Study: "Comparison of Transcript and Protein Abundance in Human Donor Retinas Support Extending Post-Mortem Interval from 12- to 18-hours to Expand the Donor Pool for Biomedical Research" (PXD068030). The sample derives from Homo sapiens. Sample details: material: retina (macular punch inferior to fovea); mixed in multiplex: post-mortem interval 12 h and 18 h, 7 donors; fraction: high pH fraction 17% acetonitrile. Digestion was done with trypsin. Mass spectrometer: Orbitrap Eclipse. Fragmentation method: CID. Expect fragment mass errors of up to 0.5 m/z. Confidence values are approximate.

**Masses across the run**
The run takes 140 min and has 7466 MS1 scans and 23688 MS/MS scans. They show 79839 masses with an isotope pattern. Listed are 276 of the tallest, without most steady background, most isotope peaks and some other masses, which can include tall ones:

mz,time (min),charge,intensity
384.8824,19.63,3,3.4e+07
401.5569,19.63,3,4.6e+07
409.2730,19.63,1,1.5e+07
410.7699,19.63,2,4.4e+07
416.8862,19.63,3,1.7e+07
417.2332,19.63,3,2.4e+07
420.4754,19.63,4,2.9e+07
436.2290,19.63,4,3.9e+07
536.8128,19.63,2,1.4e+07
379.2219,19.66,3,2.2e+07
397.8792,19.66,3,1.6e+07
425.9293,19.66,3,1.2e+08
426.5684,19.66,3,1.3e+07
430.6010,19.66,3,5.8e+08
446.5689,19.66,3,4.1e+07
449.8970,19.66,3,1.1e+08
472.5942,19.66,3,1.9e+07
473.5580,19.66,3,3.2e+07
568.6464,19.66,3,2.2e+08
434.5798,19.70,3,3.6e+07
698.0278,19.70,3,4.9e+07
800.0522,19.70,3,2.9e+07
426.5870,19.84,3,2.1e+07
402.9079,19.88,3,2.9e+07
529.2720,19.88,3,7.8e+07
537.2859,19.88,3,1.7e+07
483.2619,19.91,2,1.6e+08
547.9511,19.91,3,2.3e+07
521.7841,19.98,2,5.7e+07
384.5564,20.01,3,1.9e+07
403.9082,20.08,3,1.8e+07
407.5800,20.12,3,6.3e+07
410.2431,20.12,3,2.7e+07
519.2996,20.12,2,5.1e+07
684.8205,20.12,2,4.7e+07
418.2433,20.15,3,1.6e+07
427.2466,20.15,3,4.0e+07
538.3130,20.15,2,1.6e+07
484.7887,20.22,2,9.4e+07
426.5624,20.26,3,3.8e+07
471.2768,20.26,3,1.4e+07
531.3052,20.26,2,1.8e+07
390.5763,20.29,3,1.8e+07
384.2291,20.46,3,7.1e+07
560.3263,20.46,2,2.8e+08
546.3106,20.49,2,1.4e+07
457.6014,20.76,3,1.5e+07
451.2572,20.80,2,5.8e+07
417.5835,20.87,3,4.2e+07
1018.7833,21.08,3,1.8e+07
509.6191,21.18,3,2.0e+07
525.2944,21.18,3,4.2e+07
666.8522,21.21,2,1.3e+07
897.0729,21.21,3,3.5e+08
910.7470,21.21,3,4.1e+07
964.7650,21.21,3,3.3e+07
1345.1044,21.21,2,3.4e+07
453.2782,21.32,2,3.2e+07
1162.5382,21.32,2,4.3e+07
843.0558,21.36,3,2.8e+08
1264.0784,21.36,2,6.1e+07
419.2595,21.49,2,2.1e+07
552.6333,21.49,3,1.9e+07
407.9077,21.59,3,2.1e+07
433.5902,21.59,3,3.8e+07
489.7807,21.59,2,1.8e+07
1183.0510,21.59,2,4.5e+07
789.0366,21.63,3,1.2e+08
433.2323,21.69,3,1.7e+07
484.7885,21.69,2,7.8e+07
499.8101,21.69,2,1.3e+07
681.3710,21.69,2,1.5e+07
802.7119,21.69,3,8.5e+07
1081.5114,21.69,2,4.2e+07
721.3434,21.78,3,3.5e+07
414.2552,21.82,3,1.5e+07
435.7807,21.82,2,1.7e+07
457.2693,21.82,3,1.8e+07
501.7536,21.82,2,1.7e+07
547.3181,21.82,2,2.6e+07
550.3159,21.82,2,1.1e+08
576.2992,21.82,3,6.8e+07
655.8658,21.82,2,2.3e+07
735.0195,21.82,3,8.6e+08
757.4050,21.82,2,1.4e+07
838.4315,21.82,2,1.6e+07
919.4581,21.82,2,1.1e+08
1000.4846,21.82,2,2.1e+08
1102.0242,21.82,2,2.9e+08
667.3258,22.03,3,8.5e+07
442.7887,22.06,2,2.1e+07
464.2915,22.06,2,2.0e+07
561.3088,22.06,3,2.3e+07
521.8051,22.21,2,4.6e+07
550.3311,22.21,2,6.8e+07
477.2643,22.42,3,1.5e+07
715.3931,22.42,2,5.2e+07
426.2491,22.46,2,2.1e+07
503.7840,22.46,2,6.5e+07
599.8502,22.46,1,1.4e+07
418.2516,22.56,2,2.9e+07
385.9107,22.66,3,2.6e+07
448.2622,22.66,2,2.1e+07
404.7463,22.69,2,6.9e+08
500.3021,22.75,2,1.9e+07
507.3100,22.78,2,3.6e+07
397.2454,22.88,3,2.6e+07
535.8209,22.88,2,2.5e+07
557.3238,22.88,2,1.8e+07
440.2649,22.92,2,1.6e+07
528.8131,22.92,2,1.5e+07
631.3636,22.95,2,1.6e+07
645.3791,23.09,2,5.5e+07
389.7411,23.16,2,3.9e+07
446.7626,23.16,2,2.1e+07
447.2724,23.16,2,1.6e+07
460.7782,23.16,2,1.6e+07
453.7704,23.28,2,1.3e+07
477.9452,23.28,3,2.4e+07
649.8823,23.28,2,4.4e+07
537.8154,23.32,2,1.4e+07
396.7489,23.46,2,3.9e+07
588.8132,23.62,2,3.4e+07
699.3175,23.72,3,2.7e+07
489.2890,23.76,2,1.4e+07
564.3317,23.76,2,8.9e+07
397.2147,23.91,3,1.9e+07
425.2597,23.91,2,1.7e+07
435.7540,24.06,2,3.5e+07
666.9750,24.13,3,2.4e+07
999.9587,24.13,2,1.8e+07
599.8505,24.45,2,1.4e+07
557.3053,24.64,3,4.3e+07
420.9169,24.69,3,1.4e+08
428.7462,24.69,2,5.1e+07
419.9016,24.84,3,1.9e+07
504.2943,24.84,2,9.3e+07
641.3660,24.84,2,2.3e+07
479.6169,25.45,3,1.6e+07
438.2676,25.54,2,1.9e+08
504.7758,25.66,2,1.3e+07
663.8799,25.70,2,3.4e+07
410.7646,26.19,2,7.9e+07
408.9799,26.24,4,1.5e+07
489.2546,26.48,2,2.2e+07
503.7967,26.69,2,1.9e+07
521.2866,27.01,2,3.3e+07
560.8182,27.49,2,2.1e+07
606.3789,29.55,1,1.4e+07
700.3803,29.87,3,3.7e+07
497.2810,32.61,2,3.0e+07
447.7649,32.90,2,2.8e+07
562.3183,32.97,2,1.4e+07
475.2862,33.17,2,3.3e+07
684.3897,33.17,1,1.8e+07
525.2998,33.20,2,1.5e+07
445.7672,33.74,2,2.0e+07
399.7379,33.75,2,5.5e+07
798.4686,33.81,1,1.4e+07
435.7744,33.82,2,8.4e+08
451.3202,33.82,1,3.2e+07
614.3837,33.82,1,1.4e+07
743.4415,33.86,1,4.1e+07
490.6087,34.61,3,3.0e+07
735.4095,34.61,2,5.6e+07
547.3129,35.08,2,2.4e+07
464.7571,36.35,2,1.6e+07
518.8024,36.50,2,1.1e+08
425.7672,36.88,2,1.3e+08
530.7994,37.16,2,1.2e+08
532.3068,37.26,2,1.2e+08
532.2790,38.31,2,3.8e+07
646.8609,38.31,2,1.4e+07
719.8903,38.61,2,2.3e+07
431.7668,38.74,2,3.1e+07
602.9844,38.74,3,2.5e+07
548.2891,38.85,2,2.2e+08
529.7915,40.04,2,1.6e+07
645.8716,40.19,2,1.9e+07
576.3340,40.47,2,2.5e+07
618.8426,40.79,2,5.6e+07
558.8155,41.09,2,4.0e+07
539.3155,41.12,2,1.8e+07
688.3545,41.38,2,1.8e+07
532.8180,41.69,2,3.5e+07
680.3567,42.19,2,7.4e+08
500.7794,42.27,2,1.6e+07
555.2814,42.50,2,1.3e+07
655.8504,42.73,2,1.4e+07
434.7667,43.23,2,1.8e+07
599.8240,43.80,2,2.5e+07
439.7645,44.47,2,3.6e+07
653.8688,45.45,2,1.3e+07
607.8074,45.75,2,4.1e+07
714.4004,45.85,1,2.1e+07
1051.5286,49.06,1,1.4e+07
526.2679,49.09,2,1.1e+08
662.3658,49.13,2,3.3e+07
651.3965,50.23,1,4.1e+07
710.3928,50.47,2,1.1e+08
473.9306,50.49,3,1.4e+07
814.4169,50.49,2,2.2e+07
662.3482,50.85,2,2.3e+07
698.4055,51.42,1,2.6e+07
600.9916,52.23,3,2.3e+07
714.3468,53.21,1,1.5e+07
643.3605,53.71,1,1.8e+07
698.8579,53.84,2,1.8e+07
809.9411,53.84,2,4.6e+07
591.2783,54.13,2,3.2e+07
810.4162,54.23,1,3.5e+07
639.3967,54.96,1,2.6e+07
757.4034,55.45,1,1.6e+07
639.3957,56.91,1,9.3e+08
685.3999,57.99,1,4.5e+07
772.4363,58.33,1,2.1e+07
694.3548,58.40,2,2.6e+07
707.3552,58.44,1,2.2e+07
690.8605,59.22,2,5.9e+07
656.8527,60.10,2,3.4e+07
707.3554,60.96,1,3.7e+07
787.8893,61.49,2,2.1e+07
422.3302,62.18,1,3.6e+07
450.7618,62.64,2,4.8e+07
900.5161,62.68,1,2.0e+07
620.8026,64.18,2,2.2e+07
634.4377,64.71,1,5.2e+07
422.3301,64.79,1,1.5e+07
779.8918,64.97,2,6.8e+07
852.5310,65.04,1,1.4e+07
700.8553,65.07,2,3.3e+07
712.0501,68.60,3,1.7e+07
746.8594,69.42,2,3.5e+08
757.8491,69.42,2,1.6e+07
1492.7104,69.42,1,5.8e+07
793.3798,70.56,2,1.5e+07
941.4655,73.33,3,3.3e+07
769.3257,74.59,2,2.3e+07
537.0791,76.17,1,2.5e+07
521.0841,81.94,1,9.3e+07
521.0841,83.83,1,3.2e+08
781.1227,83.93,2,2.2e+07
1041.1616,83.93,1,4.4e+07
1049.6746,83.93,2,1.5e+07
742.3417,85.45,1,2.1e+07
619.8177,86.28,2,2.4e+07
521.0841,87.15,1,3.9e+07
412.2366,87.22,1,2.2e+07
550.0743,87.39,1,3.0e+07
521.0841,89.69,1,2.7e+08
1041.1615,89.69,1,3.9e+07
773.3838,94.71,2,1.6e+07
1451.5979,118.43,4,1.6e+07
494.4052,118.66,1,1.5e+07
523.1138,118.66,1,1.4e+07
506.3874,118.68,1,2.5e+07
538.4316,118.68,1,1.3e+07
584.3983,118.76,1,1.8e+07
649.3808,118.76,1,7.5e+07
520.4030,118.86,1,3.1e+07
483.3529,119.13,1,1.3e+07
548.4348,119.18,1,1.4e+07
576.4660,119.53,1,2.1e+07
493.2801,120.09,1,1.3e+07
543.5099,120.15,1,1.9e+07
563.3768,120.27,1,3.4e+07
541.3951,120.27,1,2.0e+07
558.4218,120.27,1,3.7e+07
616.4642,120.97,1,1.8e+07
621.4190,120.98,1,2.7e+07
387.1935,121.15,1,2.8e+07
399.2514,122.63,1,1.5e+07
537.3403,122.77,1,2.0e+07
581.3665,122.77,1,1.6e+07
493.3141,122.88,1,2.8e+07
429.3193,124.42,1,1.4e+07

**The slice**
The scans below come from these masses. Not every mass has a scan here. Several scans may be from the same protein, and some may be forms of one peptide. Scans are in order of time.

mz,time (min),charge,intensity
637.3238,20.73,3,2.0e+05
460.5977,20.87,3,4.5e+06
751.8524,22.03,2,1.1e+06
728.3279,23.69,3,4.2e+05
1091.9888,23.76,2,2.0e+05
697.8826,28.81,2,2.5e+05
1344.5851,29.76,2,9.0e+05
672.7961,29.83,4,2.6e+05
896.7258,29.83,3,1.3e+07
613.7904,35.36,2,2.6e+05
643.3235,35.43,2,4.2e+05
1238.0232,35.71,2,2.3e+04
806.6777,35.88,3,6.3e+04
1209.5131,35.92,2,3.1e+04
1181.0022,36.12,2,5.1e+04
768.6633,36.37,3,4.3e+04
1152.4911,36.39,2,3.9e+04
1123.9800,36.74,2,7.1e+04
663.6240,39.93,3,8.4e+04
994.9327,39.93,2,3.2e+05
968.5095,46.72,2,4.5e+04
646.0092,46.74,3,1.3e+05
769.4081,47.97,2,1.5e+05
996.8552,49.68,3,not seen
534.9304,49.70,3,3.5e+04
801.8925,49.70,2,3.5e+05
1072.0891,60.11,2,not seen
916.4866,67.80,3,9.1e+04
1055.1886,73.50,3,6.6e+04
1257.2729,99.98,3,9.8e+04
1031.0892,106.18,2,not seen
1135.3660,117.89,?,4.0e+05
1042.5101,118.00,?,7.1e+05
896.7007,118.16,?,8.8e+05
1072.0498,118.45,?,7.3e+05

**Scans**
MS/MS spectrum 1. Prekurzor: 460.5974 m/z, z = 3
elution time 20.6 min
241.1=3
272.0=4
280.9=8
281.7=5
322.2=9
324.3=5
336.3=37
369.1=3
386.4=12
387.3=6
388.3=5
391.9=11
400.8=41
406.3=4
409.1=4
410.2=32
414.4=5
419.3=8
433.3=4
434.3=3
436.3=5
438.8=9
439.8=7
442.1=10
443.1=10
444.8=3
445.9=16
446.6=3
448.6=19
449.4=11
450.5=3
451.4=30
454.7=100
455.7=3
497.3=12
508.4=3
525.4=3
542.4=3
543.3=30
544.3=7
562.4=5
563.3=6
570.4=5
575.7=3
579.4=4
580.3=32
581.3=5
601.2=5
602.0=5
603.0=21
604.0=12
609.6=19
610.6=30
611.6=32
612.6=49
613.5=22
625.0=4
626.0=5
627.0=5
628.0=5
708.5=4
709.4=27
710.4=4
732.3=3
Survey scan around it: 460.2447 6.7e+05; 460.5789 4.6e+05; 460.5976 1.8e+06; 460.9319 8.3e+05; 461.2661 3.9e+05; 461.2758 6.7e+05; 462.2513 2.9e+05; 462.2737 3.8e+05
Annotated peaks:
391.9 b6-H2O^2
400.8 b6^2
451.4 y1
454.7 p-H2O^3
497.3 y5^2 or b4-H2O
580.3 y2
581.3 y2 13C
612.6 y7^2
Assignment: RMVQEREK[+304.2071]
Confidence in the match: 98%

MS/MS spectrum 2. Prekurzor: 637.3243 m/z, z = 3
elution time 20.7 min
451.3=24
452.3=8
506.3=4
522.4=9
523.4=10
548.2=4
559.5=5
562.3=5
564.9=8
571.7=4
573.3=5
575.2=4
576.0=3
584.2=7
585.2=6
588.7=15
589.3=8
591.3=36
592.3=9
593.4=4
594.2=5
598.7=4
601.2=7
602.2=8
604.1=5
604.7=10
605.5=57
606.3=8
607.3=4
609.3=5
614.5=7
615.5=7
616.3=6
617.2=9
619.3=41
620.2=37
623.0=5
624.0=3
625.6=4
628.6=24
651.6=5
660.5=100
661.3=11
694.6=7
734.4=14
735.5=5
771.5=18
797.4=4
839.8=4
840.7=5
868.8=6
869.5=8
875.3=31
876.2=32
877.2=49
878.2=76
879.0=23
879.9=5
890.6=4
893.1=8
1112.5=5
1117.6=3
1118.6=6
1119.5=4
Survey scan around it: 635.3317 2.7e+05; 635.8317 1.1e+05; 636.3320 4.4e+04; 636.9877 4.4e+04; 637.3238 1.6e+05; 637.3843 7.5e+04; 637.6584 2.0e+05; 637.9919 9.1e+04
Annotated peaks:
523.4 y5
573.3 b4-H2O
589.3 b12^2
591.3 b4
592.3 b4 13C
617.2 y14^2
619.3 y6-H2O
660.5 y15^2
734.4 y7
771.5 b16^2
890.6 y8
1118.6 y12
1119.5 y12 13C
Assignment: [+304.2071]-GGGDSGGGGGGRPNPGPPR
Confidence in the match: 99%

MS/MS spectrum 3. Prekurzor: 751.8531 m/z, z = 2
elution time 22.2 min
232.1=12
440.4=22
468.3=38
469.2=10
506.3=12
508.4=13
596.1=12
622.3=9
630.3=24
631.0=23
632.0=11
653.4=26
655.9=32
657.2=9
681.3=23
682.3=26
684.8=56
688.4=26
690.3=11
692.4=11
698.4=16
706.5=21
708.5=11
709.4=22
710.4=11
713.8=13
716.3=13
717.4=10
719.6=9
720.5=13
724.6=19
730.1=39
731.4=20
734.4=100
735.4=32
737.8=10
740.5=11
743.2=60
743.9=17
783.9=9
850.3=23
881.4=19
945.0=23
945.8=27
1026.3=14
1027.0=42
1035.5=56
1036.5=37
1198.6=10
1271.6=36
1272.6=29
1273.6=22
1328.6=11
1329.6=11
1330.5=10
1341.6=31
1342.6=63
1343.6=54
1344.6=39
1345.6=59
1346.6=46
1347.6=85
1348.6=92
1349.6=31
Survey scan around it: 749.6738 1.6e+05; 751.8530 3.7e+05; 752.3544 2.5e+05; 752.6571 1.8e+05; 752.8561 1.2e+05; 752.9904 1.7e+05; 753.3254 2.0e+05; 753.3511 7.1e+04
Annotated peaks:
232.1 y2
440.4 a1
468.3 b1
469.2 b1 13C
622.3 y5
653.4 b3
682.3 a4
692.4 b4-H2O
743.2 p-H2O^2
850.3 y8
881.4 b6
1035.5 y10
1036.5 y10 13C
1271.6 b9
1272.6 b9 13C
1328.6 b10
1329.6 b10 13C
Assignment: [+304.2071]-YGQGGNC[+57.0215]TEGR
Confidence in the match: 90%

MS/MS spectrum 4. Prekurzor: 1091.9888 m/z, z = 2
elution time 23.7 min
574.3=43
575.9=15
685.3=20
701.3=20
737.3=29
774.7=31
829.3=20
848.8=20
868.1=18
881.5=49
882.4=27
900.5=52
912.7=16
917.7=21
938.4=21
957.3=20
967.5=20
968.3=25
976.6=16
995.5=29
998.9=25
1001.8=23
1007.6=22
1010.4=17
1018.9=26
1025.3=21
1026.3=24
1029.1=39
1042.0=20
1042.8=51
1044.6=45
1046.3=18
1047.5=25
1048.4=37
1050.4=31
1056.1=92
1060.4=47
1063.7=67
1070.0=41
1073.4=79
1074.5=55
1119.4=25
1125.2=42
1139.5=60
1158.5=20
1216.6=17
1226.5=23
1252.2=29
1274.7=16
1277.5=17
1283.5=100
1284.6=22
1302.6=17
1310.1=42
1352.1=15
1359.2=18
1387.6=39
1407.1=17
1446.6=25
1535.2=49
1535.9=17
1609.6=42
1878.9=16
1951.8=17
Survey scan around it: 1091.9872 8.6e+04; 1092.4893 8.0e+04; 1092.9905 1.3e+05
Annotated peaks:
574.3 y8
701.3 y10-NH3
737.3 b6
868.1 y22^2
881.5 y11
900.5 b7
957.3 b8
968.3 y12
1025.3 y13
1044.6 b9
1139.5 y15
1158.5 b11
1226.5 y16
1283.5 y17
1302.6 b13
1446.6 y18
1609.6 b16
1951.8 b22
Assignment: [+304.2071]-GSGGSSYGSGGGSYGSGGGGGGGR
Confidence in the match: 90%

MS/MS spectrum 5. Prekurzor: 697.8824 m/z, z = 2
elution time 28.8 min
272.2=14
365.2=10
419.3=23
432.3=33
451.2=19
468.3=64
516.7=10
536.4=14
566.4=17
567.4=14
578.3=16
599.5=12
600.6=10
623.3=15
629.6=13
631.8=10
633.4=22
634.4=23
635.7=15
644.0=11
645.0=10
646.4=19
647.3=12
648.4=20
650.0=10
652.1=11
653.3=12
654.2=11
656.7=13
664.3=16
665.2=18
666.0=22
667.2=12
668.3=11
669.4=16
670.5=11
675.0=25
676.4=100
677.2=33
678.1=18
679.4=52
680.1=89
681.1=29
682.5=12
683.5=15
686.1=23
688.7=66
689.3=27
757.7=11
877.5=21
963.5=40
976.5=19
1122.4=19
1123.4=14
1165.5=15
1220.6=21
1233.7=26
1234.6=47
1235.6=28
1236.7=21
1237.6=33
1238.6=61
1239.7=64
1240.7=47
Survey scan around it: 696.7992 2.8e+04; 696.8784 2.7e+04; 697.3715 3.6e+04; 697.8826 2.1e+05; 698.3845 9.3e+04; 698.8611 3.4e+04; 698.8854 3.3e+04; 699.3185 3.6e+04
Annotated peaks:
419.3 b1
432.3 y4
646.4 b3
648.4 y6
688.7 p-H2O^2
877.5 y8
963.5 b6
976.5 y9
1220.6 b9
Assignment: [+304.2071]-NVQTSESGLR
Confidence in the match: 99%

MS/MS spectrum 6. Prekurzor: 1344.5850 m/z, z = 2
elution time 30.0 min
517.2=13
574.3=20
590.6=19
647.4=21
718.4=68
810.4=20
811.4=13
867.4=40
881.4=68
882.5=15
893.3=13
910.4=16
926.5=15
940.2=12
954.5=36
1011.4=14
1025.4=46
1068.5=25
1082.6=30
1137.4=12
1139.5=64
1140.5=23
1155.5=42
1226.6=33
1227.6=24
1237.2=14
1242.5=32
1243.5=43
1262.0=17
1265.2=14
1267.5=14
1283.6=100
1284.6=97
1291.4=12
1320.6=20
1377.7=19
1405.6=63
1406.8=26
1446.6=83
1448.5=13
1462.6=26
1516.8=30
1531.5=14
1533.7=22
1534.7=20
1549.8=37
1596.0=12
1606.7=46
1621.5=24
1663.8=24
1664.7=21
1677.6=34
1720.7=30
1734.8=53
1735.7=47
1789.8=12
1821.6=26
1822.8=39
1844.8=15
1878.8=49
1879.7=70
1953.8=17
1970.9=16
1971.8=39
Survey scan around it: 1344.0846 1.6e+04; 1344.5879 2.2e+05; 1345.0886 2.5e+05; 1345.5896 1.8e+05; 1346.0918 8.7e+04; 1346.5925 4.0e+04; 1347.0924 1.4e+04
Compared with scan 4, this peptide measures about 505.19 Da heavier. Recurring here: that scan's y8, y11, y13, y15, y16, y17 and y18. Moved by the same mass: that scan's b6 to 1242.5 (b13 here), b7 to 1405.6 (b14 here), b8 to 1462.6 (b15 here), b9 to 1549.8 (b16 here), b11 to 1663.8 (b18 here).
Annotated peaks:
517.2 y7
574.3 y8
647.4 b6
718.4 y10
810.4 b7
811.4 b7 13C
867.4 b8
881.4 y11
882.5 y11 13C
926.5 a9
940.2 y24^2
954.5 b9
1011.4 b10
1025.4 y13
1068.5 b11
1082.6 y14
1137.4 b12-H2O
1139.5 y15
1140.5 y15 13C
1155.5 b12
1226.6 y16
1227.6 y16 13C
1242.5 b13
1283.6 y17
1284.6 y17 13C
1377.7 a14
1405.6 b14
1446.6 y18
1462.6 b15
1533.7 y19
1534.7 y19 13C
1549.8 b16
1606.7 b17
1663.8 b18
1664.7 b18 13C
1677.6 y21
1720.7 b19
1734.8 y22
1735.7 y22 13C
1789.8 b20-H2O
1821.6 y23
1878.8 y24
1879.7 y24 13C
1970.9 b21
Assignment: [+304.2071]-GGGGGGYGSGGSSYGSGGGSYGSGGGGGGGR
Confidence in the match: 99%

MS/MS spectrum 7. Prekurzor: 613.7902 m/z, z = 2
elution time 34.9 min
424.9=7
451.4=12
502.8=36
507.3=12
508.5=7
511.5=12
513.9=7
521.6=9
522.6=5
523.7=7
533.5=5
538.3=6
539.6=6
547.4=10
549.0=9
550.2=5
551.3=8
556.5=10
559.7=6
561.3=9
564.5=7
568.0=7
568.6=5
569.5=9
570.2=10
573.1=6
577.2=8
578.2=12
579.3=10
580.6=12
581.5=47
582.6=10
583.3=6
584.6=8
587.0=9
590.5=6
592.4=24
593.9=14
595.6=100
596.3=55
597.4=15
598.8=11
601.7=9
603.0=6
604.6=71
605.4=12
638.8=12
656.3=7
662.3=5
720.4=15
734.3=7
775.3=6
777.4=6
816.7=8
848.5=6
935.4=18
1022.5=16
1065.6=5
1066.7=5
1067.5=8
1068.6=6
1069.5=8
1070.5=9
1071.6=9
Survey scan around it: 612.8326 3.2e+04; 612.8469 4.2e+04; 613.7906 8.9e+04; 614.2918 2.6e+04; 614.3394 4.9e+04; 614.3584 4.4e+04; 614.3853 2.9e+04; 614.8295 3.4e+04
Annotated peaks:
592.4 a5
604.6 p-H2O^2
734.3 b7
848.5 b9
935.4 b10
1022.5 b11
Assignment: [+304.2071]-SGGGGGGGGSSW
Confidence in the match: 75%
Other candidates: another sequence or form, 25%

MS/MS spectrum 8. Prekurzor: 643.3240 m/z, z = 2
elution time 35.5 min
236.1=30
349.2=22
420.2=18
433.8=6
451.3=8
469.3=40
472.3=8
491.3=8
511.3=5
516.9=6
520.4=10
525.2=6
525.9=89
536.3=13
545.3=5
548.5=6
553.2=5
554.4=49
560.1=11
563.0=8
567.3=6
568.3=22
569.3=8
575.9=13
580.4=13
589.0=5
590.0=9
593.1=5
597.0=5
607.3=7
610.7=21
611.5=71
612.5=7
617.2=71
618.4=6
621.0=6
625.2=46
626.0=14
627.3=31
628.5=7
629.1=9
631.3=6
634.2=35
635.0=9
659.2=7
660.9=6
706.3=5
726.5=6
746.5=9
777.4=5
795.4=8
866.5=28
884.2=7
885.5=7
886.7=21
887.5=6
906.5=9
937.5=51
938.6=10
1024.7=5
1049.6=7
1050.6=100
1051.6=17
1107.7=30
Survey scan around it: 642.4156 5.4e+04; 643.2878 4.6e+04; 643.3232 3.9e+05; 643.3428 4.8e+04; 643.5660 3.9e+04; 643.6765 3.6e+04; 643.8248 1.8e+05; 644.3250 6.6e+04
Annotated peaks:
236.1 y2
349.2 y3
420.2 y4
491.3 y5
580.4 b3
631.3 y7-H2O
634.2 p-H2O^2
706.3 y8
777.4 b6-H2O
795.4 b6
866.5 b7
937.5 b8
938.6 b8 13C
1050.6 b9
1051.6 b9 13C
1107.7 b10
Assignment: [+304.2071]-STSGGTAALGC[+57.0215]
Confidence in the match: 99%

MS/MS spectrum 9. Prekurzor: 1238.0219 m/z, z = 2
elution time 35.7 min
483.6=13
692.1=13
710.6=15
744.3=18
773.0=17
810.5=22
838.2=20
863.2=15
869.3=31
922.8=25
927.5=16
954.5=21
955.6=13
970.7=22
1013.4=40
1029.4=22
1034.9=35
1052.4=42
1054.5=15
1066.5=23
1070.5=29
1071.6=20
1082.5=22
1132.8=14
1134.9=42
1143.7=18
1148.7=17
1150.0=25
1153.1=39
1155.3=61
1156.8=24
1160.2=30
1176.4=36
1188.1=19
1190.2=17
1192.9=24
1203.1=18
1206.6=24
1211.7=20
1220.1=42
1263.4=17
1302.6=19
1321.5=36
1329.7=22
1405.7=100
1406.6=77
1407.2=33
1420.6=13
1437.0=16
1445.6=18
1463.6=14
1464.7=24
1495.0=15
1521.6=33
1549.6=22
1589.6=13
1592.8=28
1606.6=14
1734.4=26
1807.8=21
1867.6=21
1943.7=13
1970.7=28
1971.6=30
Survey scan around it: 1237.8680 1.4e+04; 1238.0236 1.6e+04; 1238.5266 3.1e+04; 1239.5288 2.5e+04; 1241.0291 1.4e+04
Relative to scan 6, this peptide measures about 213.13 Da lighter. Recurring here: that scan's b7, b9, b12, b14, b16, b17 and b21. Moved by the same mass: scan 6's y14 to 869.3 (y12 here), y16 to 1013.4 (y14 here), y17 to 1070.5 (y15 here), y21 to 1464.7 (y19 here), y22 to 1521.6 (y20 here).
Annotated peaks:
810.5 b7
869.3 y12
954.5 b9
955.6 b9 13C
1013.4 y14
1070.5 y15
1071.6 y15 13C
1155.3 b12
1302.6 y17-H2O
1405.7 b14
1406.6 b14 13C
1407.2 y18
1464.7 y19
1521.6 y20
1549.6 b16
1606.6 b17
1807.8 b20
1867.6 y24-H2O
1970.7 b21
1971.6 b21 13C
Assignment: [+304.2071]-GGGGGGYGSGGSSYGSGGGSYGSGGGGGG
Confidence in the match: 90%

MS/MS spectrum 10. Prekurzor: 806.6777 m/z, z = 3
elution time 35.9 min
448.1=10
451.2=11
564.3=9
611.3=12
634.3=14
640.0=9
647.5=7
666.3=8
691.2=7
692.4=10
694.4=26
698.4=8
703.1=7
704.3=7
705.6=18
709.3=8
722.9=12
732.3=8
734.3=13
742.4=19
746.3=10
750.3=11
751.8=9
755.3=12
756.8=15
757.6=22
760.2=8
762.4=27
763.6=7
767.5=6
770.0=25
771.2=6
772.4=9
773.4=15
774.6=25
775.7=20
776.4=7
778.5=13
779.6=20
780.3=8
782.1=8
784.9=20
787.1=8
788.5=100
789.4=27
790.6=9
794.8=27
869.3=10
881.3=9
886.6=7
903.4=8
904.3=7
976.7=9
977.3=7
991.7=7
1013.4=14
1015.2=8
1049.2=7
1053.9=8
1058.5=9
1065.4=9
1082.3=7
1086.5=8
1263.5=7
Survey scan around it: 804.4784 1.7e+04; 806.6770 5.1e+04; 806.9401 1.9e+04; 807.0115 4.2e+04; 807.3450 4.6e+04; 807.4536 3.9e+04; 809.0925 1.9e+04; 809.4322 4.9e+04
Relative to scan 6, the neutral mass is about 270.14 Da lighter. Recurring here: that scan's b6. Shifted by that mass: scan 6's y10 to 448.1 (y7 here), y11 to 611.3 (y8 here), y13 to 755.3 (y10 here), y15 to 869.3 (y12 here), y17 to 1013.4 (y14 here).
Annotated peaks:
448.1 y7
611.3 y8
647.5 b6
694.4 b14-H2O^2
698.4 y9
722.9 b15-H2O^2
755.3 y10
869.3 y12
1013.4 y14
1049.2 b23-H2O^2
1086.5 b24^2
1263.5 y16
Assignment: [+304.2071]-GGGGGGYGSGGSSYGSGGGSYGSGGGGG
Confidence in the match: 90%

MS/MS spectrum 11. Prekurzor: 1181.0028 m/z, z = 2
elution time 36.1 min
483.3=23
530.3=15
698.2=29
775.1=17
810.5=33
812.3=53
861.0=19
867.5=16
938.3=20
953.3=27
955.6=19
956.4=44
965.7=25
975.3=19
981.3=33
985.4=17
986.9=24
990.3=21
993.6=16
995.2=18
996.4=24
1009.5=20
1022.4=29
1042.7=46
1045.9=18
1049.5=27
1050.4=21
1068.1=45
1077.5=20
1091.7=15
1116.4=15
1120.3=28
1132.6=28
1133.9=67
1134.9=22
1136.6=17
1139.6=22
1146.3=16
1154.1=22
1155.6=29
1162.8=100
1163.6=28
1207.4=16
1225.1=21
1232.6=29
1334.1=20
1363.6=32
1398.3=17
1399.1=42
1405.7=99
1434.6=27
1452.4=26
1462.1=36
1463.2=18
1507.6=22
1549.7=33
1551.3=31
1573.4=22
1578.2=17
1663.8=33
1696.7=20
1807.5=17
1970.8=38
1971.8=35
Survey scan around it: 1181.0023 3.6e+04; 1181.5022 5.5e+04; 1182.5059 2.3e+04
Relative to scan 10, this peptide measures about 57.02 Da lighter. Shifted by that mass: scan 10's y10 to 698.2 (y9 here), y12 to 812.3 (y11 here), y14 to 956.4 (y13 here).
Annotated peaks:
698.2 y9
810.5 b7
812.3 y11
867.5 b8
938.3 y13-H2O
956.4 y13
993.6 b10-H2O
1155.6 b12
1405.7 b14
1549.7 b16
1551.3 y20
1663.8 b18
1696.7 y21-H2O
1970.8 b21
1971.8 b21 13C
Assignment: [+304.2071]-GGGGGGYGSGGSSYGSGGGSYGSGGGG
Confidence in the match: 85%
Other candidates: another sequence or form, 15%

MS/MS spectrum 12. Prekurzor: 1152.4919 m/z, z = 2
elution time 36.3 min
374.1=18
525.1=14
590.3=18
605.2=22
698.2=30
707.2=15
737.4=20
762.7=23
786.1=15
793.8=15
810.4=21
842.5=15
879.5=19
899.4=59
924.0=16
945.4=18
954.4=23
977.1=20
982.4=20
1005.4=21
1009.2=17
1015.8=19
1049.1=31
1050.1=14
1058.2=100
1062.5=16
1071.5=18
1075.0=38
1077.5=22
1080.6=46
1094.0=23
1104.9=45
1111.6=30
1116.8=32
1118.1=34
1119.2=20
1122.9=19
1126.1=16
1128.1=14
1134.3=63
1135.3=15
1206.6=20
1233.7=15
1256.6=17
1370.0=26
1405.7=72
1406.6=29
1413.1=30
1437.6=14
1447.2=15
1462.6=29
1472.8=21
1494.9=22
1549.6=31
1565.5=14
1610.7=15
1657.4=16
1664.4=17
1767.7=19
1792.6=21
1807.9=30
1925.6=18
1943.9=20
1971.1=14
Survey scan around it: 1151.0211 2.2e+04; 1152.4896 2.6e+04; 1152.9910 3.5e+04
Against scan 11, this peptide measures about 57.02 Da lighter. The peaks in common include that scan's b7, b14 and b16. Moved by the same mass: scan 11's y13 to 899.4 (y12 here).
Annotated peaks:
590.3 b5
698.2 y9
737.4 y10-H2O
810.4 b7
842.5 y11
899.4 y12
954.4 b9
1062.5 y13
1405.7 b14
1406.6 b14 13C
1437.6 y18
1462.6 b15
1549.6 b16
1657.4 y20
1807.9 b20
Assignment: [+304.2071]-GGGGGGYGSGGSSYGSGGGSYGSGGG
Confidence in the match: 90%

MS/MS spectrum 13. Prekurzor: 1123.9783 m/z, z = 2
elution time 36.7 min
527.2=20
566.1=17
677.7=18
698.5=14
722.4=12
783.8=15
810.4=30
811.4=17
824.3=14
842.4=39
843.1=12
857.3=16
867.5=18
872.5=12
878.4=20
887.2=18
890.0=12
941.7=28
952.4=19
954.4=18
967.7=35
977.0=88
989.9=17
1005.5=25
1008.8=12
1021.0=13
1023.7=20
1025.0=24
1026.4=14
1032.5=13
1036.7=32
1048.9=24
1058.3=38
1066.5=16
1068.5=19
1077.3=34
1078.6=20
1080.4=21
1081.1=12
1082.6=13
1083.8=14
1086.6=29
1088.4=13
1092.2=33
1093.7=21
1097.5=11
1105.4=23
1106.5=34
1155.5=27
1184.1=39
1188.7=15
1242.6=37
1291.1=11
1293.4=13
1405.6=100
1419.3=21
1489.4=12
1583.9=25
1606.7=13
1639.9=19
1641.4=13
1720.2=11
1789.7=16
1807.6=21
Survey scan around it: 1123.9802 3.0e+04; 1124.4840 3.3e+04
Compared with scan 12, this peptide measures about 57.03 Da lighter. Recurring here: scan 12's b7, b9 and b14. Moved by the same mass: scan 12's y12 to 842.4 (y11 here), y13 to 1005.5 (y12 here).
Annotated peaks:
527.2 y6
810.4 b7
811.4 b7 13C
824.3 y11-H2O
842.4 y11
867.5 b8
954.4 b9
1005.5 y12
1068.5 b11
1155.5 b12
1242.6 b13
1293.4 y16
1405.6 b14
1606.7 b17
1789.7 b20-H2O
Assignment: [+304.2071]-GGGGGGYGSGGSSYGSGGGSYGSGG
Confidence in the match: 90%

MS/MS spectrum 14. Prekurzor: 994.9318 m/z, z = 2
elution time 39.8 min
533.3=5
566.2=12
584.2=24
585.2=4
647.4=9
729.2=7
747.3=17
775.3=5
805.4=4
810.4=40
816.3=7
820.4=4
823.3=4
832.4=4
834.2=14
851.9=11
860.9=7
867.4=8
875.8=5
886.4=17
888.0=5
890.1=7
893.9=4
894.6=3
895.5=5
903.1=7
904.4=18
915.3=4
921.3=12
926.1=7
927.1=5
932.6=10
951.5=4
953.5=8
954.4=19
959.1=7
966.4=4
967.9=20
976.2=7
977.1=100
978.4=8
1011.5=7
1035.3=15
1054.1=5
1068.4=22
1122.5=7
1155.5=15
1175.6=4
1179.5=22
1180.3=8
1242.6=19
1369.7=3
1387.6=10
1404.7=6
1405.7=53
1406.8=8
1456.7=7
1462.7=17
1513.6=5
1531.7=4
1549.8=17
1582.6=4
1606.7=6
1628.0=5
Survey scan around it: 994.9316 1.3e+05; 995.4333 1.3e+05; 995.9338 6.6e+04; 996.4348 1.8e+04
Relative to scan 13, this peptide measures about 258.09 Da lighter. Shared peaks include scan 13's b7, b8, b9, b11, b12, b13, b14 and b17. Moved by the same mass: scan 13's y11 to 584.2 (y7 here), y12 to 747.3 (y8 here), y16 to 1035.3 (y12 here).
Annotated peaks:
533.3 b4
566.2 y7-H2O
584.2 y7
585.2 y7 13C
647.4 b6
729.2 y8-H2O
747.3 y8
810.4 b7
816.3 y9-H2O
834.2 y9
867.4 b8
921.3 y10
954.4 b9
978.4 y11
1011.5 b10
1035.3 y12
1068.4 b11
1122.5 y13
1155.5 b12
1179.5 y14
1180.3 y14 13C
1242.6 b13
1387.6 b14-H2O
1405.7 b14
1406.8 b14 13C
1456.7 y17
1462.7 b15
1513.6 y18
1531.7 b16-H2O
1549.8 b16
1606.7 b17
Assignment: [+304.2071]-GGGGGGYGSGGSSYGSGGGSY
Confidence in the match: 99%

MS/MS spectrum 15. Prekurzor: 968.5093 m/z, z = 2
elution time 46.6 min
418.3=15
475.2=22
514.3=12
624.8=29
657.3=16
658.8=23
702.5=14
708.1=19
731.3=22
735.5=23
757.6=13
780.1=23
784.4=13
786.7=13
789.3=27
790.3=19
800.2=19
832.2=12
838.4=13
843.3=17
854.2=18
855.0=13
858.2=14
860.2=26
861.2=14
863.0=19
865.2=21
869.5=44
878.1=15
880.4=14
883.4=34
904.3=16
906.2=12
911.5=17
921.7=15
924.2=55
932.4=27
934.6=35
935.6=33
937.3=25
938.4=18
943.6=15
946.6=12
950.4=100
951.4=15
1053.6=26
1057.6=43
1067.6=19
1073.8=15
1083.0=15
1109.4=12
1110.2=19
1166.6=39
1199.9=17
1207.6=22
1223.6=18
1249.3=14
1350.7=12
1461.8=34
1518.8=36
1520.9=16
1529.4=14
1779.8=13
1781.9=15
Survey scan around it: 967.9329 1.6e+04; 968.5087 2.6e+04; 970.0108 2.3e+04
Annotated peaks:
418.3 b1 or y3
475.2 b2
657.3 y6
731.3 y14^2
883.4 y8
924.2 b7
1053.6 b8
1166.6 y11
1350.7 b11
1461.8 y14
1518.8 y15 or b13
Assignment: [+304.2071]-LGPPTPGEPEAPAQDR
Confidence in the match: 99%

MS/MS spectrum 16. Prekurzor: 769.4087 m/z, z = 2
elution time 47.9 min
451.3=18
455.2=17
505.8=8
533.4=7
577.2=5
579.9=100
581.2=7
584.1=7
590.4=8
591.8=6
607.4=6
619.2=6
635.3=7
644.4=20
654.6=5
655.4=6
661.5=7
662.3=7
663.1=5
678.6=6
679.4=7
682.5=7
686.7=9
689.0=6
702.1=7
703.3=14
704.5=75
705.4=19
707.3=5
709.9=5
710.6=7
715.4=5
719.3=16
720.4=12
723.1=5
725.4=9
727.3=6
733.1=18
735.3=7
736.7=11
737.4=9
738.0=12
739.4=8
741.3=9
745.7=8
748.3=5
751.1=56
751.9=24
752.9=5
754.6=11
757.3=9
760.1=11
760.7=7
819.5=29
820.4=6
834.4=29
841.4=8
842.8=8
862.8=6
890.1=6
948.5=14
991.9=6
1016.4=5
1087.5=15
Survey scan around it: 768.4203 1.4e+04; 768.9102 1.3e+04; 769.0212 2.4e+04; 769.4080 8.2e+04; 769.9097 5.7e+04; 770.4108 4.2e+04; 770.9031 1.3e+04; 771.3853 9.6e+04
Annotated peaks:
451.3 y1
533.4 y2-NH3
579.9 y8^2
590.4 b5 or y3-NH3
607.4 y3
644.4 y9^2
704.5 y4
705.4 y4 13C
719.3 b6
819.5 y5
820.4 y5 13C
834.4 b7
948.5 y6
1087.5 b10
Assignment: SYEPLEDPGVK[+304.2071]
Confidence in the match: 99%

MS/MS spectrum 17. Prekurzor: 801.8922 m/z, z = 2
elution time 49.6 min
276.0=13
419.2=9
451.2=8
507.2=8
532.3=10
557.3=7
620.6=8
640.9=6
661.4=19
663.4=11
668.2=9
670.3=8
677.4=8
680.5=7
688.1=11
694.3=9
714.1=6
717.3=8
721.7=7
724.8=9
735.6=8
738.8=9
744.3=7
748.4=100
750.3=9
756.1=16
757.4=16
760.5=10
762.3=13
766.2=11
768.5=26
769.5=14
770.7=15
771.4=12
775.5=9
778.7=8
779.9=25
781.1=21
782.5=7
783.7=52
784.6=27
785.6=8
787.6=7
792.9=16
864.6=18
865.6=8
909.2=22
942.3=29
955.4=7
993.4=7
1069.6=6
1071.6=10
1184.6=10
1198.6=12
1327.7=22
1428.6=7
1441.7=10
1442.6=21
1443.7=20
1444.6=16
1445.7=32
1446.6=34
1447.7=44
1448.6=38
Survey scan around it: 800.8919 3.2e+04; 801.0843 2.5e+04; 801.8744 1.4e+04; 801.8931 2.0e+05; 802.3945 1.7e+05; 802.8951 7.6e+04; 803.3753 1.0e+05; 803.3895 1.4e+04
Annotated peaks:
276.0 y2
419.2 b1
532.3 b2
661.4 b3
694.3 y5
744.3 b4-H2O
762.3 b4
792.9 p-H2O^2
909.2 b5
942.3 y7
1069.6 b6
1184.6 y9
1198.6 b7
1327.7 b8
1428.6 b9
Assignment: [+304.2071]-NLETFC[+57.0215]EETR
Confidence in the match: 99%

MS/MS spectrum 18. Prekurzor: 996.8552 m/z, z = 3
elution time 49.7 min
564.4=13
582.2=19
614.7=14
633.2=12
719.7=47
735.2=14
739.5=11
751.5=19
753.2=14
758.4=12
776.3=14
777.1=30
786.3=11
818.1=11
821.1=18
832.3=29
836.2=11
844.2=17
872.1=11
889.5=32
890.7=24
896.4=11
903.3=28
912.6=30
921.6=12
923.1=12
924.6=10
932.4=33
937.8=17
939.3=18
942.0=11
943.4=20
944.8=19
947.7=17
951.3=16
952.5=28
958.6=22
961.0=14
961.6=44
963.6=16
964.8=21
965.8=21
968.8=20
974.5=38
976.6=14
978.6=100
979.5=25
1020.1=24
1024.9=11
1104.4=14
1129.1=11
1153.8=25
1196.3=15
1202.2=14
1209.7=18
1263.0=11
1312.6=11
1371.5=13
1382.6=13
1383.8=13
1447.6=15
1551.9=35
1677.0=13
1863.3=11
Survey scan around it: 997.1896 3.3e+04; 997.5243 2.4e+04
Annotated peaks:
719.7 b11^2
753.2 y22^3
758.4 y8
776.3 y16^2
872.1 y26^3
903.3 b15^2
932.4 y19^2
1129.1 y22^2
1202.2 b21^2
1209.7 b9-H2O
1312.6 y13
1551.9 y16
1677.0 b14
Assignment: [+304.2071]-AEGLGHEQTPLPAAQAQVQATGPEAGR
Confidence in the match: 90%

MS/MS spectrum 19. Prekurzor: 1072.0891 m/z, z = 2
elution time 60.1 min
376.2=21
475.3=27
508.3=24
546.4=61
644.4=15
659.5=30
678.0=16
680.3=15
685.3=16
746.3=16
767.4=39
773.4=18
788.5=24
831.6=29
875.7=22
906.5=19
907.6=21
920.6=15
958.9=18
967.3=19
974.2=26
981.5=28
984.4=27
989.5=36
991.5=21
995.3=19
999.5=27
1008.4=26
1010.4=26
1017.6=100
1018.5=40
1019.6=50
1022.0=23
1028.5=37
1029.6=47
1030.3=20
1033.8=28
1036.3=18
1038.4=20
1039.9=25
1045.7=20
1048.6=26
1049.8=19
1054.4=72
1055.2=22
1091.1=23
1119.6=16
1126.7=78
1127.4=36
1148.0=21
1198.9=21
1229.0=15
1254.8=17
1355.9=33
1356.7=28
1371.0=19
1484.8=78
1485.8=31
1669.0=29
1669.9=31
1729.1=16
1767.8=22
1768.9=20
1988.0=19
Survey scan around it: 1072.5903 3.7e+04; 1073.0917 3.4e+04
Annotated peaks:
376.2 b1
475.3 b2
546.4 b3
644.4 y6
659.5 b4
773.4 y7
788.5 b5
875.7 y17-H2O^2
999.5 b7-H2O
1017.6 b7
1018.5 b7 13C
1029.6 y10
1126.7 y11
1254.8 y12
1355.9 y13
1356.7 y13 13C
1484.8 y14
1485.8 y14 13C
1669.0 y16
1669.9 y16 13C
Assignment: [+304.2071]-AVAIETQPAQGELDAVAR
Confidence in the match: 99%

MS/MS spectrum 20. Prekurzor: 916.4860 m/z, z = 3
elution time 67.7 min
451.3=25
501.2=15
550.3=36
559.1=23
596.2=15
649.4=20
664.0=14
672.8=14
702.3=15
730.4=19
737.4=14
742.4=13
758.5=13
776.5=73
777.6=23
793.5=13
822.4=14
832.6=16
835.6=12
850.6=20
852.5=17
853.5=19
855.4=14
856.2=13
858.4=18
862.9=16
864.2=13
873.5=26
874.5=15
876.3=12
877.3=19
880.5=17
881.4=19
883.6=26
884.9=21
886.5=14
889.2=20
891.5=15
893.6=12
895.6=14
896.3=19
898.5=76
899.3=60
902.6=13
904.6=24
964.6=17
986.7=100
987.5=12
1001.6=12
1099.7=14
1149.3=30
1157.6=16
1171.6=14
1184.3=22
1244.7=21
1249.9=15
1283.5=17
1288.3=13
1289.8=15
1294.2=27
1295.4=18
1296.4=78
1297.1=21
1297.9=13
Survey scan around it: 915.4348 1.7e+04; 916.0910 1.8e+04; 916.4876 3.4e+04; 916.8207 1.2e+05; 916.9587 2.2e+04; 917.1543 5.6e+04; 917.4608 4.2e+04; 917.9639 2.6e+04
Annotated peaks:
451.3 y1
550.3 y2
758.5 y4-H2O
776.5 y4
777.6 y4 13C
832.6 b5
873.5 y5-H2O
874.5 y5-H2O 13C
891.5 y5
986.7 b15^2
1099.7 b17^2
1149.3 b18^2
1157.6 y7
1171.6 y18^2
1244.7 y8
1289.8 b9
Assignment: [+304.2071]-TPEVTC[+57.0215]VVVDVSHEDPEVK[+304.2071]
Confidence in the match: 99%

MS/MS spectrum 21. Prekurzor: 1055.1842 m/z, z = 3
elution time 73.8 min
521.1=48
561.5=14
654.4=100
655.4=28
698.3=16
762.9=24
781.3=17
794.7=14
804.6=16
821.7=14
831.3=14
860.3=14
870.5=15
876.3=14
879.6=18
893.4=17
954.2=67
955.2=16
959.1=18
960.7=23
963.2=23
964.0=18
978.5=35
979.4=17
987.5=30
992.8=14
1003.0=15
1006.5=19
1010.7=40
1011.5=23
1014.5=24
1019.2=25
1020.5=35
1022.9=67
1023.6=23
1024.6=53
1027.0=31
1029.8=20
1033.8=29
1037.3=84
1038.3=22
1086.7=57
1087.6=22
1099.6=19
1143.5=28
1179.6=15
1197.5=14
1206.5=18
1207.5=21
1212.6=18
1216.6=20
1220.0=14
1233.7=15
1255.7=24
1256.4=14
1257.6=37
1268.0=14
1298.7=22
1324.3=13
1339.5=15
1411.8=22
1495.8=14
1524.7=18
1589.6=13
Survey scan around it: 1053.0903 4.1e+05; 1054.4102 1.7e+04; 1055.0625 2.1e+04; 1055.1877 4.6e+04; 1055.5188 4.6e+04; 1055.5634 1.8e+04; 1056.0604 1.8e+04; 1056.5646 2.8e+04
Annotated peaks:
654.4 y6
655.4 y6 13C
698.3 b3
762.9 y14^2 or b11^2
781.3 b4-H3PO4
870.5 b14-H3PO4^2
879.6 b4
954.2 y18^2
978.5 y9
979.4 y9 13C
987.5 b16-H3PO4^2
992.8 b15^2
1022.9 p-H3PO4^3
1143.5 y22^2
1179.6 y11
1206.5 b20-H3PO4^2 or b19^2
1233.7 y23^2
1257.6 b8
1411.8 b10
1524.7 b11 or y14
Assignment: [+304.2071]-TYET[+79.9663]PPPSPGLDPTFSNQPVPPDAVR
Confidence in the match: 70%
Other candidates: [+304.2071]-TYETPPPS[+79.9663]PGLDPTFSNQPVPPDAVR, 15%; another sequence or form, 15%
The peaks do not settle the modification site.

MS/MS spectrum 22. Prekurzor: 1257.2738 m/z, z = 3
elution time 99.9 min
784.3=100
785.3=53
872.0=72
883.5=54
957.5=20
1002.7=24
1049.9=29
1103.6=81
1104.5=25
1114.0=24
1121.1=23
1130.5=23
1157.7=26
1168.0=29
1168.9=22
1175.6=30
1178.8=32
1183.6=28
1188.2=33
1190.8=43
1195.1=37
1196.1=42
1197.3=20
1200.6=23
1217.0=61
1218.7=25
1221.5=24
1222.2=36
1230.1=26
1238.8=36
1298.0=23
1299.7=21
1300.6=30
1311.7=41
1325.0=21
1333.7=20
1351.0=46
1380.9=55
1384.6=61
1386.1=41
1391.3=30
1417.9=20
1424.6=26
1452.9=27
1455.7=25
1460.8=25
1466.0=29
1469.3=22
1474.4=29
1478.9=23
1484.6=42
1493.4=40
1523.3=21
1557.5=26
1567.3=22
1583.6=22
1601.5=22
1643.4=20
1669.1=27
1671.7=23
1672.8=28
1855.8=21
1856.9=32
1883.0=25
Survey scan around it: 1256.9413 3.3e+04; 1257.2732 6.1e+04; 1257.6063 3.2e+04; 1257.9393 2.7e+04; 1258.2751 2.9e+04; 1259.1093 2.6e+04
Annotated peaks:
784.3 y6
785.3 y6 13C
883.5 y7
957.5 y16^2
1002.7 b6
1049.9 b16^2
1103.6 b7
1104.5 b7 13C
1157.7 b18^2
1183.6 b8-NH3
1200.6 b8
1299.7 b9
1333.7 y23^2
1384.6 y24^2
1455.7 y12
1493.4 b24^2
1671.7 y14
1672.8 y14 13C
1855.8 b14
Assignment: [+304.2071]-EVPENETPVDTNLIELDTNDDDIVFEDFAR isolated at M+1
Confidence in the match: 90%

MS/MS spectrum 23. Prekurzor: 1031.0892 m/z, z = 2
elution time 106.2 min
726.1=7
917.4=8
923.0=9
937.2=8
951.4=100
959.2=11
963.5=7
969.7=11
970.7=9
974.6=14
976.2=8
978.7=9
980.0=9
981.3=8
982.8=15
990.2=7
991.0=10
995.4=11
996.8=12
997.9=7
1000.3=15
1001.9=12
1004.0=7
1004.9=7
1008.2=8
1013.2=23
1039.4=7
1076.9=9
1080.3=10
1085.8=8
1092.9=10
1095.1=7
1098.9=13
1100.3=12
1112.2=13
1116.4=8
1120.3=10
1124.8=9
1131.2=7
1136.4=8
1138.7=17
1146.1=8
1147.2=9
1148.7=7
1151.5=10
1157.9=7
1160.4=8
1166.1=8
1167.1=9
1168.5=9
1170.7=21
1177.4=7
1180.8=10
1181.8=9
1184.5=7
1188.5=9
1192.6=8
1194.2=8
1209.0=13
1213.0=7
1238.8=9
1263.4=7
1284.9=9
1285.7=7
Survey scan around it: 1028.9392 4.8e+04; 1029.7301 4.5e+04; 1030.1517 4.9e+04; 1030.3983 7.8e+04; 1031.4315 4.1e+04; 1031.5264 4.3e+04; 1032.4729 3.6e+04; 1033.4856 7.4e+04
Annotated peaks: none
Assignment: unassigned

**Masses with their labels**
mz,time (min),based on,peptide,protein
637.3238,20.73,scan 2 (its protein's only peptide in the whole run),[+304.2071]-GGGDSGGGGGGRPNPGPPR,AMER2 (rests on one peptide)
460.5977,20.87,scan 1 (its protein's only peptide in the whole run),RMVQEREK[+304.2071],ALDH3A2 (rests on one peptide)
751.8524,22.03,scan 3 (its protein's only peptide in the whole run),[+304.2071]-YGQGGNC[+57.0215]TEGR,SCRN3 (rests on one peptide)
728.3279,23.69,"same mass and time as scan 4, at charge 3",[+304.2071]-GSGGSSYGSGGGSYGSGGGGGGGR,"KRT1 (or a close relative), a contaminant"
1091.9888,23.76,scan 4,[+304.2071]-GSGGSSYGSGGGSYGSGGGGGGGR,"KRT1 (or a close relative), a contaminant"
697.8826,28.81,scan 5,[+304.2071]-NVQTSESGLR,HNRNPA0
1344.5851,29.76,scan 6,[+304.2071]-GGGGGGYGSGGSSYGSGGGSYGSGGGGGGGR,"KRT1 (or a close relative), a contaminant"
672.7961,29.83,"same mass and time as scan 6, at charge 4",[+304.2071]-GGGGGGYGSGGSSYGSGGGSYGSGGGGGGGR,"KRT1 (or a close relative), a contaminant"
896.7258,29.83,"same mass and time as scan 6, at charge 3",[+304.2071]-GGGGGGYGSGGSSYGSGGGSYGSGGGGGGGR,"KRT1 (or a close relative), a contaminant"
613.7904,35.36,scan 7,[+304.2071]-SGGGGGGGGSSW (uncertain),"HNRNPA0, if the peptide is right"
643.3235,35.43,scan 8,[+304.2071]-STSGGTAALGC[+57.0215],Immunoglobulin gamma-1 heavy chain (P0DOX5) (or a close relative)
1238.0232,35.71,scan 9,[+304.2071]-GGGGGGYGSGGSSYGSGGGSYGSGGGGGG,"KRT1 (or a close relative), a contaminant"
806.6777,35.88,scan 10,[+304.2071]-GGGGGGYGSGGSSYGSGGGSYGSGGGGG,"KRT1 (or a close relative), a contaminant"
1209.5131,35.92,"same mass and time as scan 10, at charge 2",[+304.2071]-GGGGGGYGSGGSSYGSGGGSYGSGGGGG,"KRT1 (or a close relative), a contaminant"
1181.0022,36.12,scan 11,[+304.2071]-GGGGGGYGSGGSSYGSGGGSYGSGGGG,"KRT1 (or a close relative), a contaminant"
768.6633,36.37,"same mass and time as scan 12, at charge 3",[+304.2071]-GGGGGGYGSGGSSYGSGGGSYGSGGG,"KRT1 (or a close relative), a contaminant"
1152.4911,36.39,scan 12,[+304.2071]-GGGGGGYGSGGSSYGSGGGSYGSGGG,"KRT1 (or a close relative), a contaminant"
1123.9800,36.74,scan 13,[+304.2071]-GGGGGGYGSGGSSYGSGGGSYGSGG,"KRT1 (or a close relative), a contaminant"
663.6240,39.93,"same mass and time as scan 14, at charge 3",[+304.2071]-GGGGGGYGSGGSSYGSGGGSY,"KRT1 (or a close relative), a contaminant"
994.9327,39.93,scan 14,[+304.2071]-GGGGGGYGSGGSSYGSGGGSY,"KRT1 (or a close relative), a contaminant"
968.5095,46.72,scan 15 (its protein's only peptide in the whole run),[+304.2071]-LGPPTPGEPEAPAQDR,ZNF385A (rests on one peptide)
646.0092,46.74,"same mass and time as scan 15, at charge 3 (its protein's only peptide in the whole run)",[+304.2071]-LGPPTPGEPEAPAQDR,ZNF385A (rests on one peptide)
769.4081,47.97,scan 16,SYEPLEDPGVK[+304.2071],TALDO1
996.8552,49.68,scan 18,[+304.2071]-AEGLGHEQTPLPAAQAQVQATGPEAGR,MAP6
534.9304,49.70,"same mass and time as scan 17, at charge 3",[+304.2071]-NLETFC[+57.0215]EETR,LARS1
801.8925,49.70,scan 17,[+304.2071]-NLETFC[+57.0215]EETR,LARS1
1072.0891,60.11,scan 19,[+304.2071]-AVAIETQPAQGELDAVAR,MAP6
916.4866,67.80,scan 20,[+304.2071]-TPEVTC[+57.0215]VVVDVSHEDPEVK[+304.2071],Immunoglobulin gamma-1 heavy chain (P0DOX5) (or a close relative)
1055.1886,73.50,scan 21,[+304.2071]-TYET[+79.9663]PPPSPGLDPTFSNQPVPPDAVR (site uncertain),MPP2
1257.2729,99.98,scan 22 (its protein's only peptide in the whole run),[+304.2071]-EVPENETPVDTNLIELDTNDDDIVFEDFAR isolated at M+1,ARRB1 (rests on one peptide)
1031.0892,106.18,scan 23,unknown,-
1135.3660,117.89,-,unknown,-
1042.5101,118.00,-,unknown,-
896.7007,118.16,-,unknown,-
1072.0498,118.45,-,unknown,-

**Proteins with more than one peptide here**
- Scans 4, 6, 9, 10, 11, 12, 13 and 14: 8 peptides of Keratin, type II cytoskeletal 1 (KRT1, P04264), a common contaminant. These scans cover residues 519-549 of its 644 residues.
- Scans 8 and 20: 2 peptides of Immunoglobulin gamma-1 heavy chain (P0DOX5). These scans cover residues 136-146 and 258-276 of its 449 residues. Each could also come from a close relative.
- Scans 18 and 19: 2 peptides of Microtubule-associated protein 6 (MAP6, Q96JE9). These scans cover residues 64-81 and 251-277 of its 813 residues.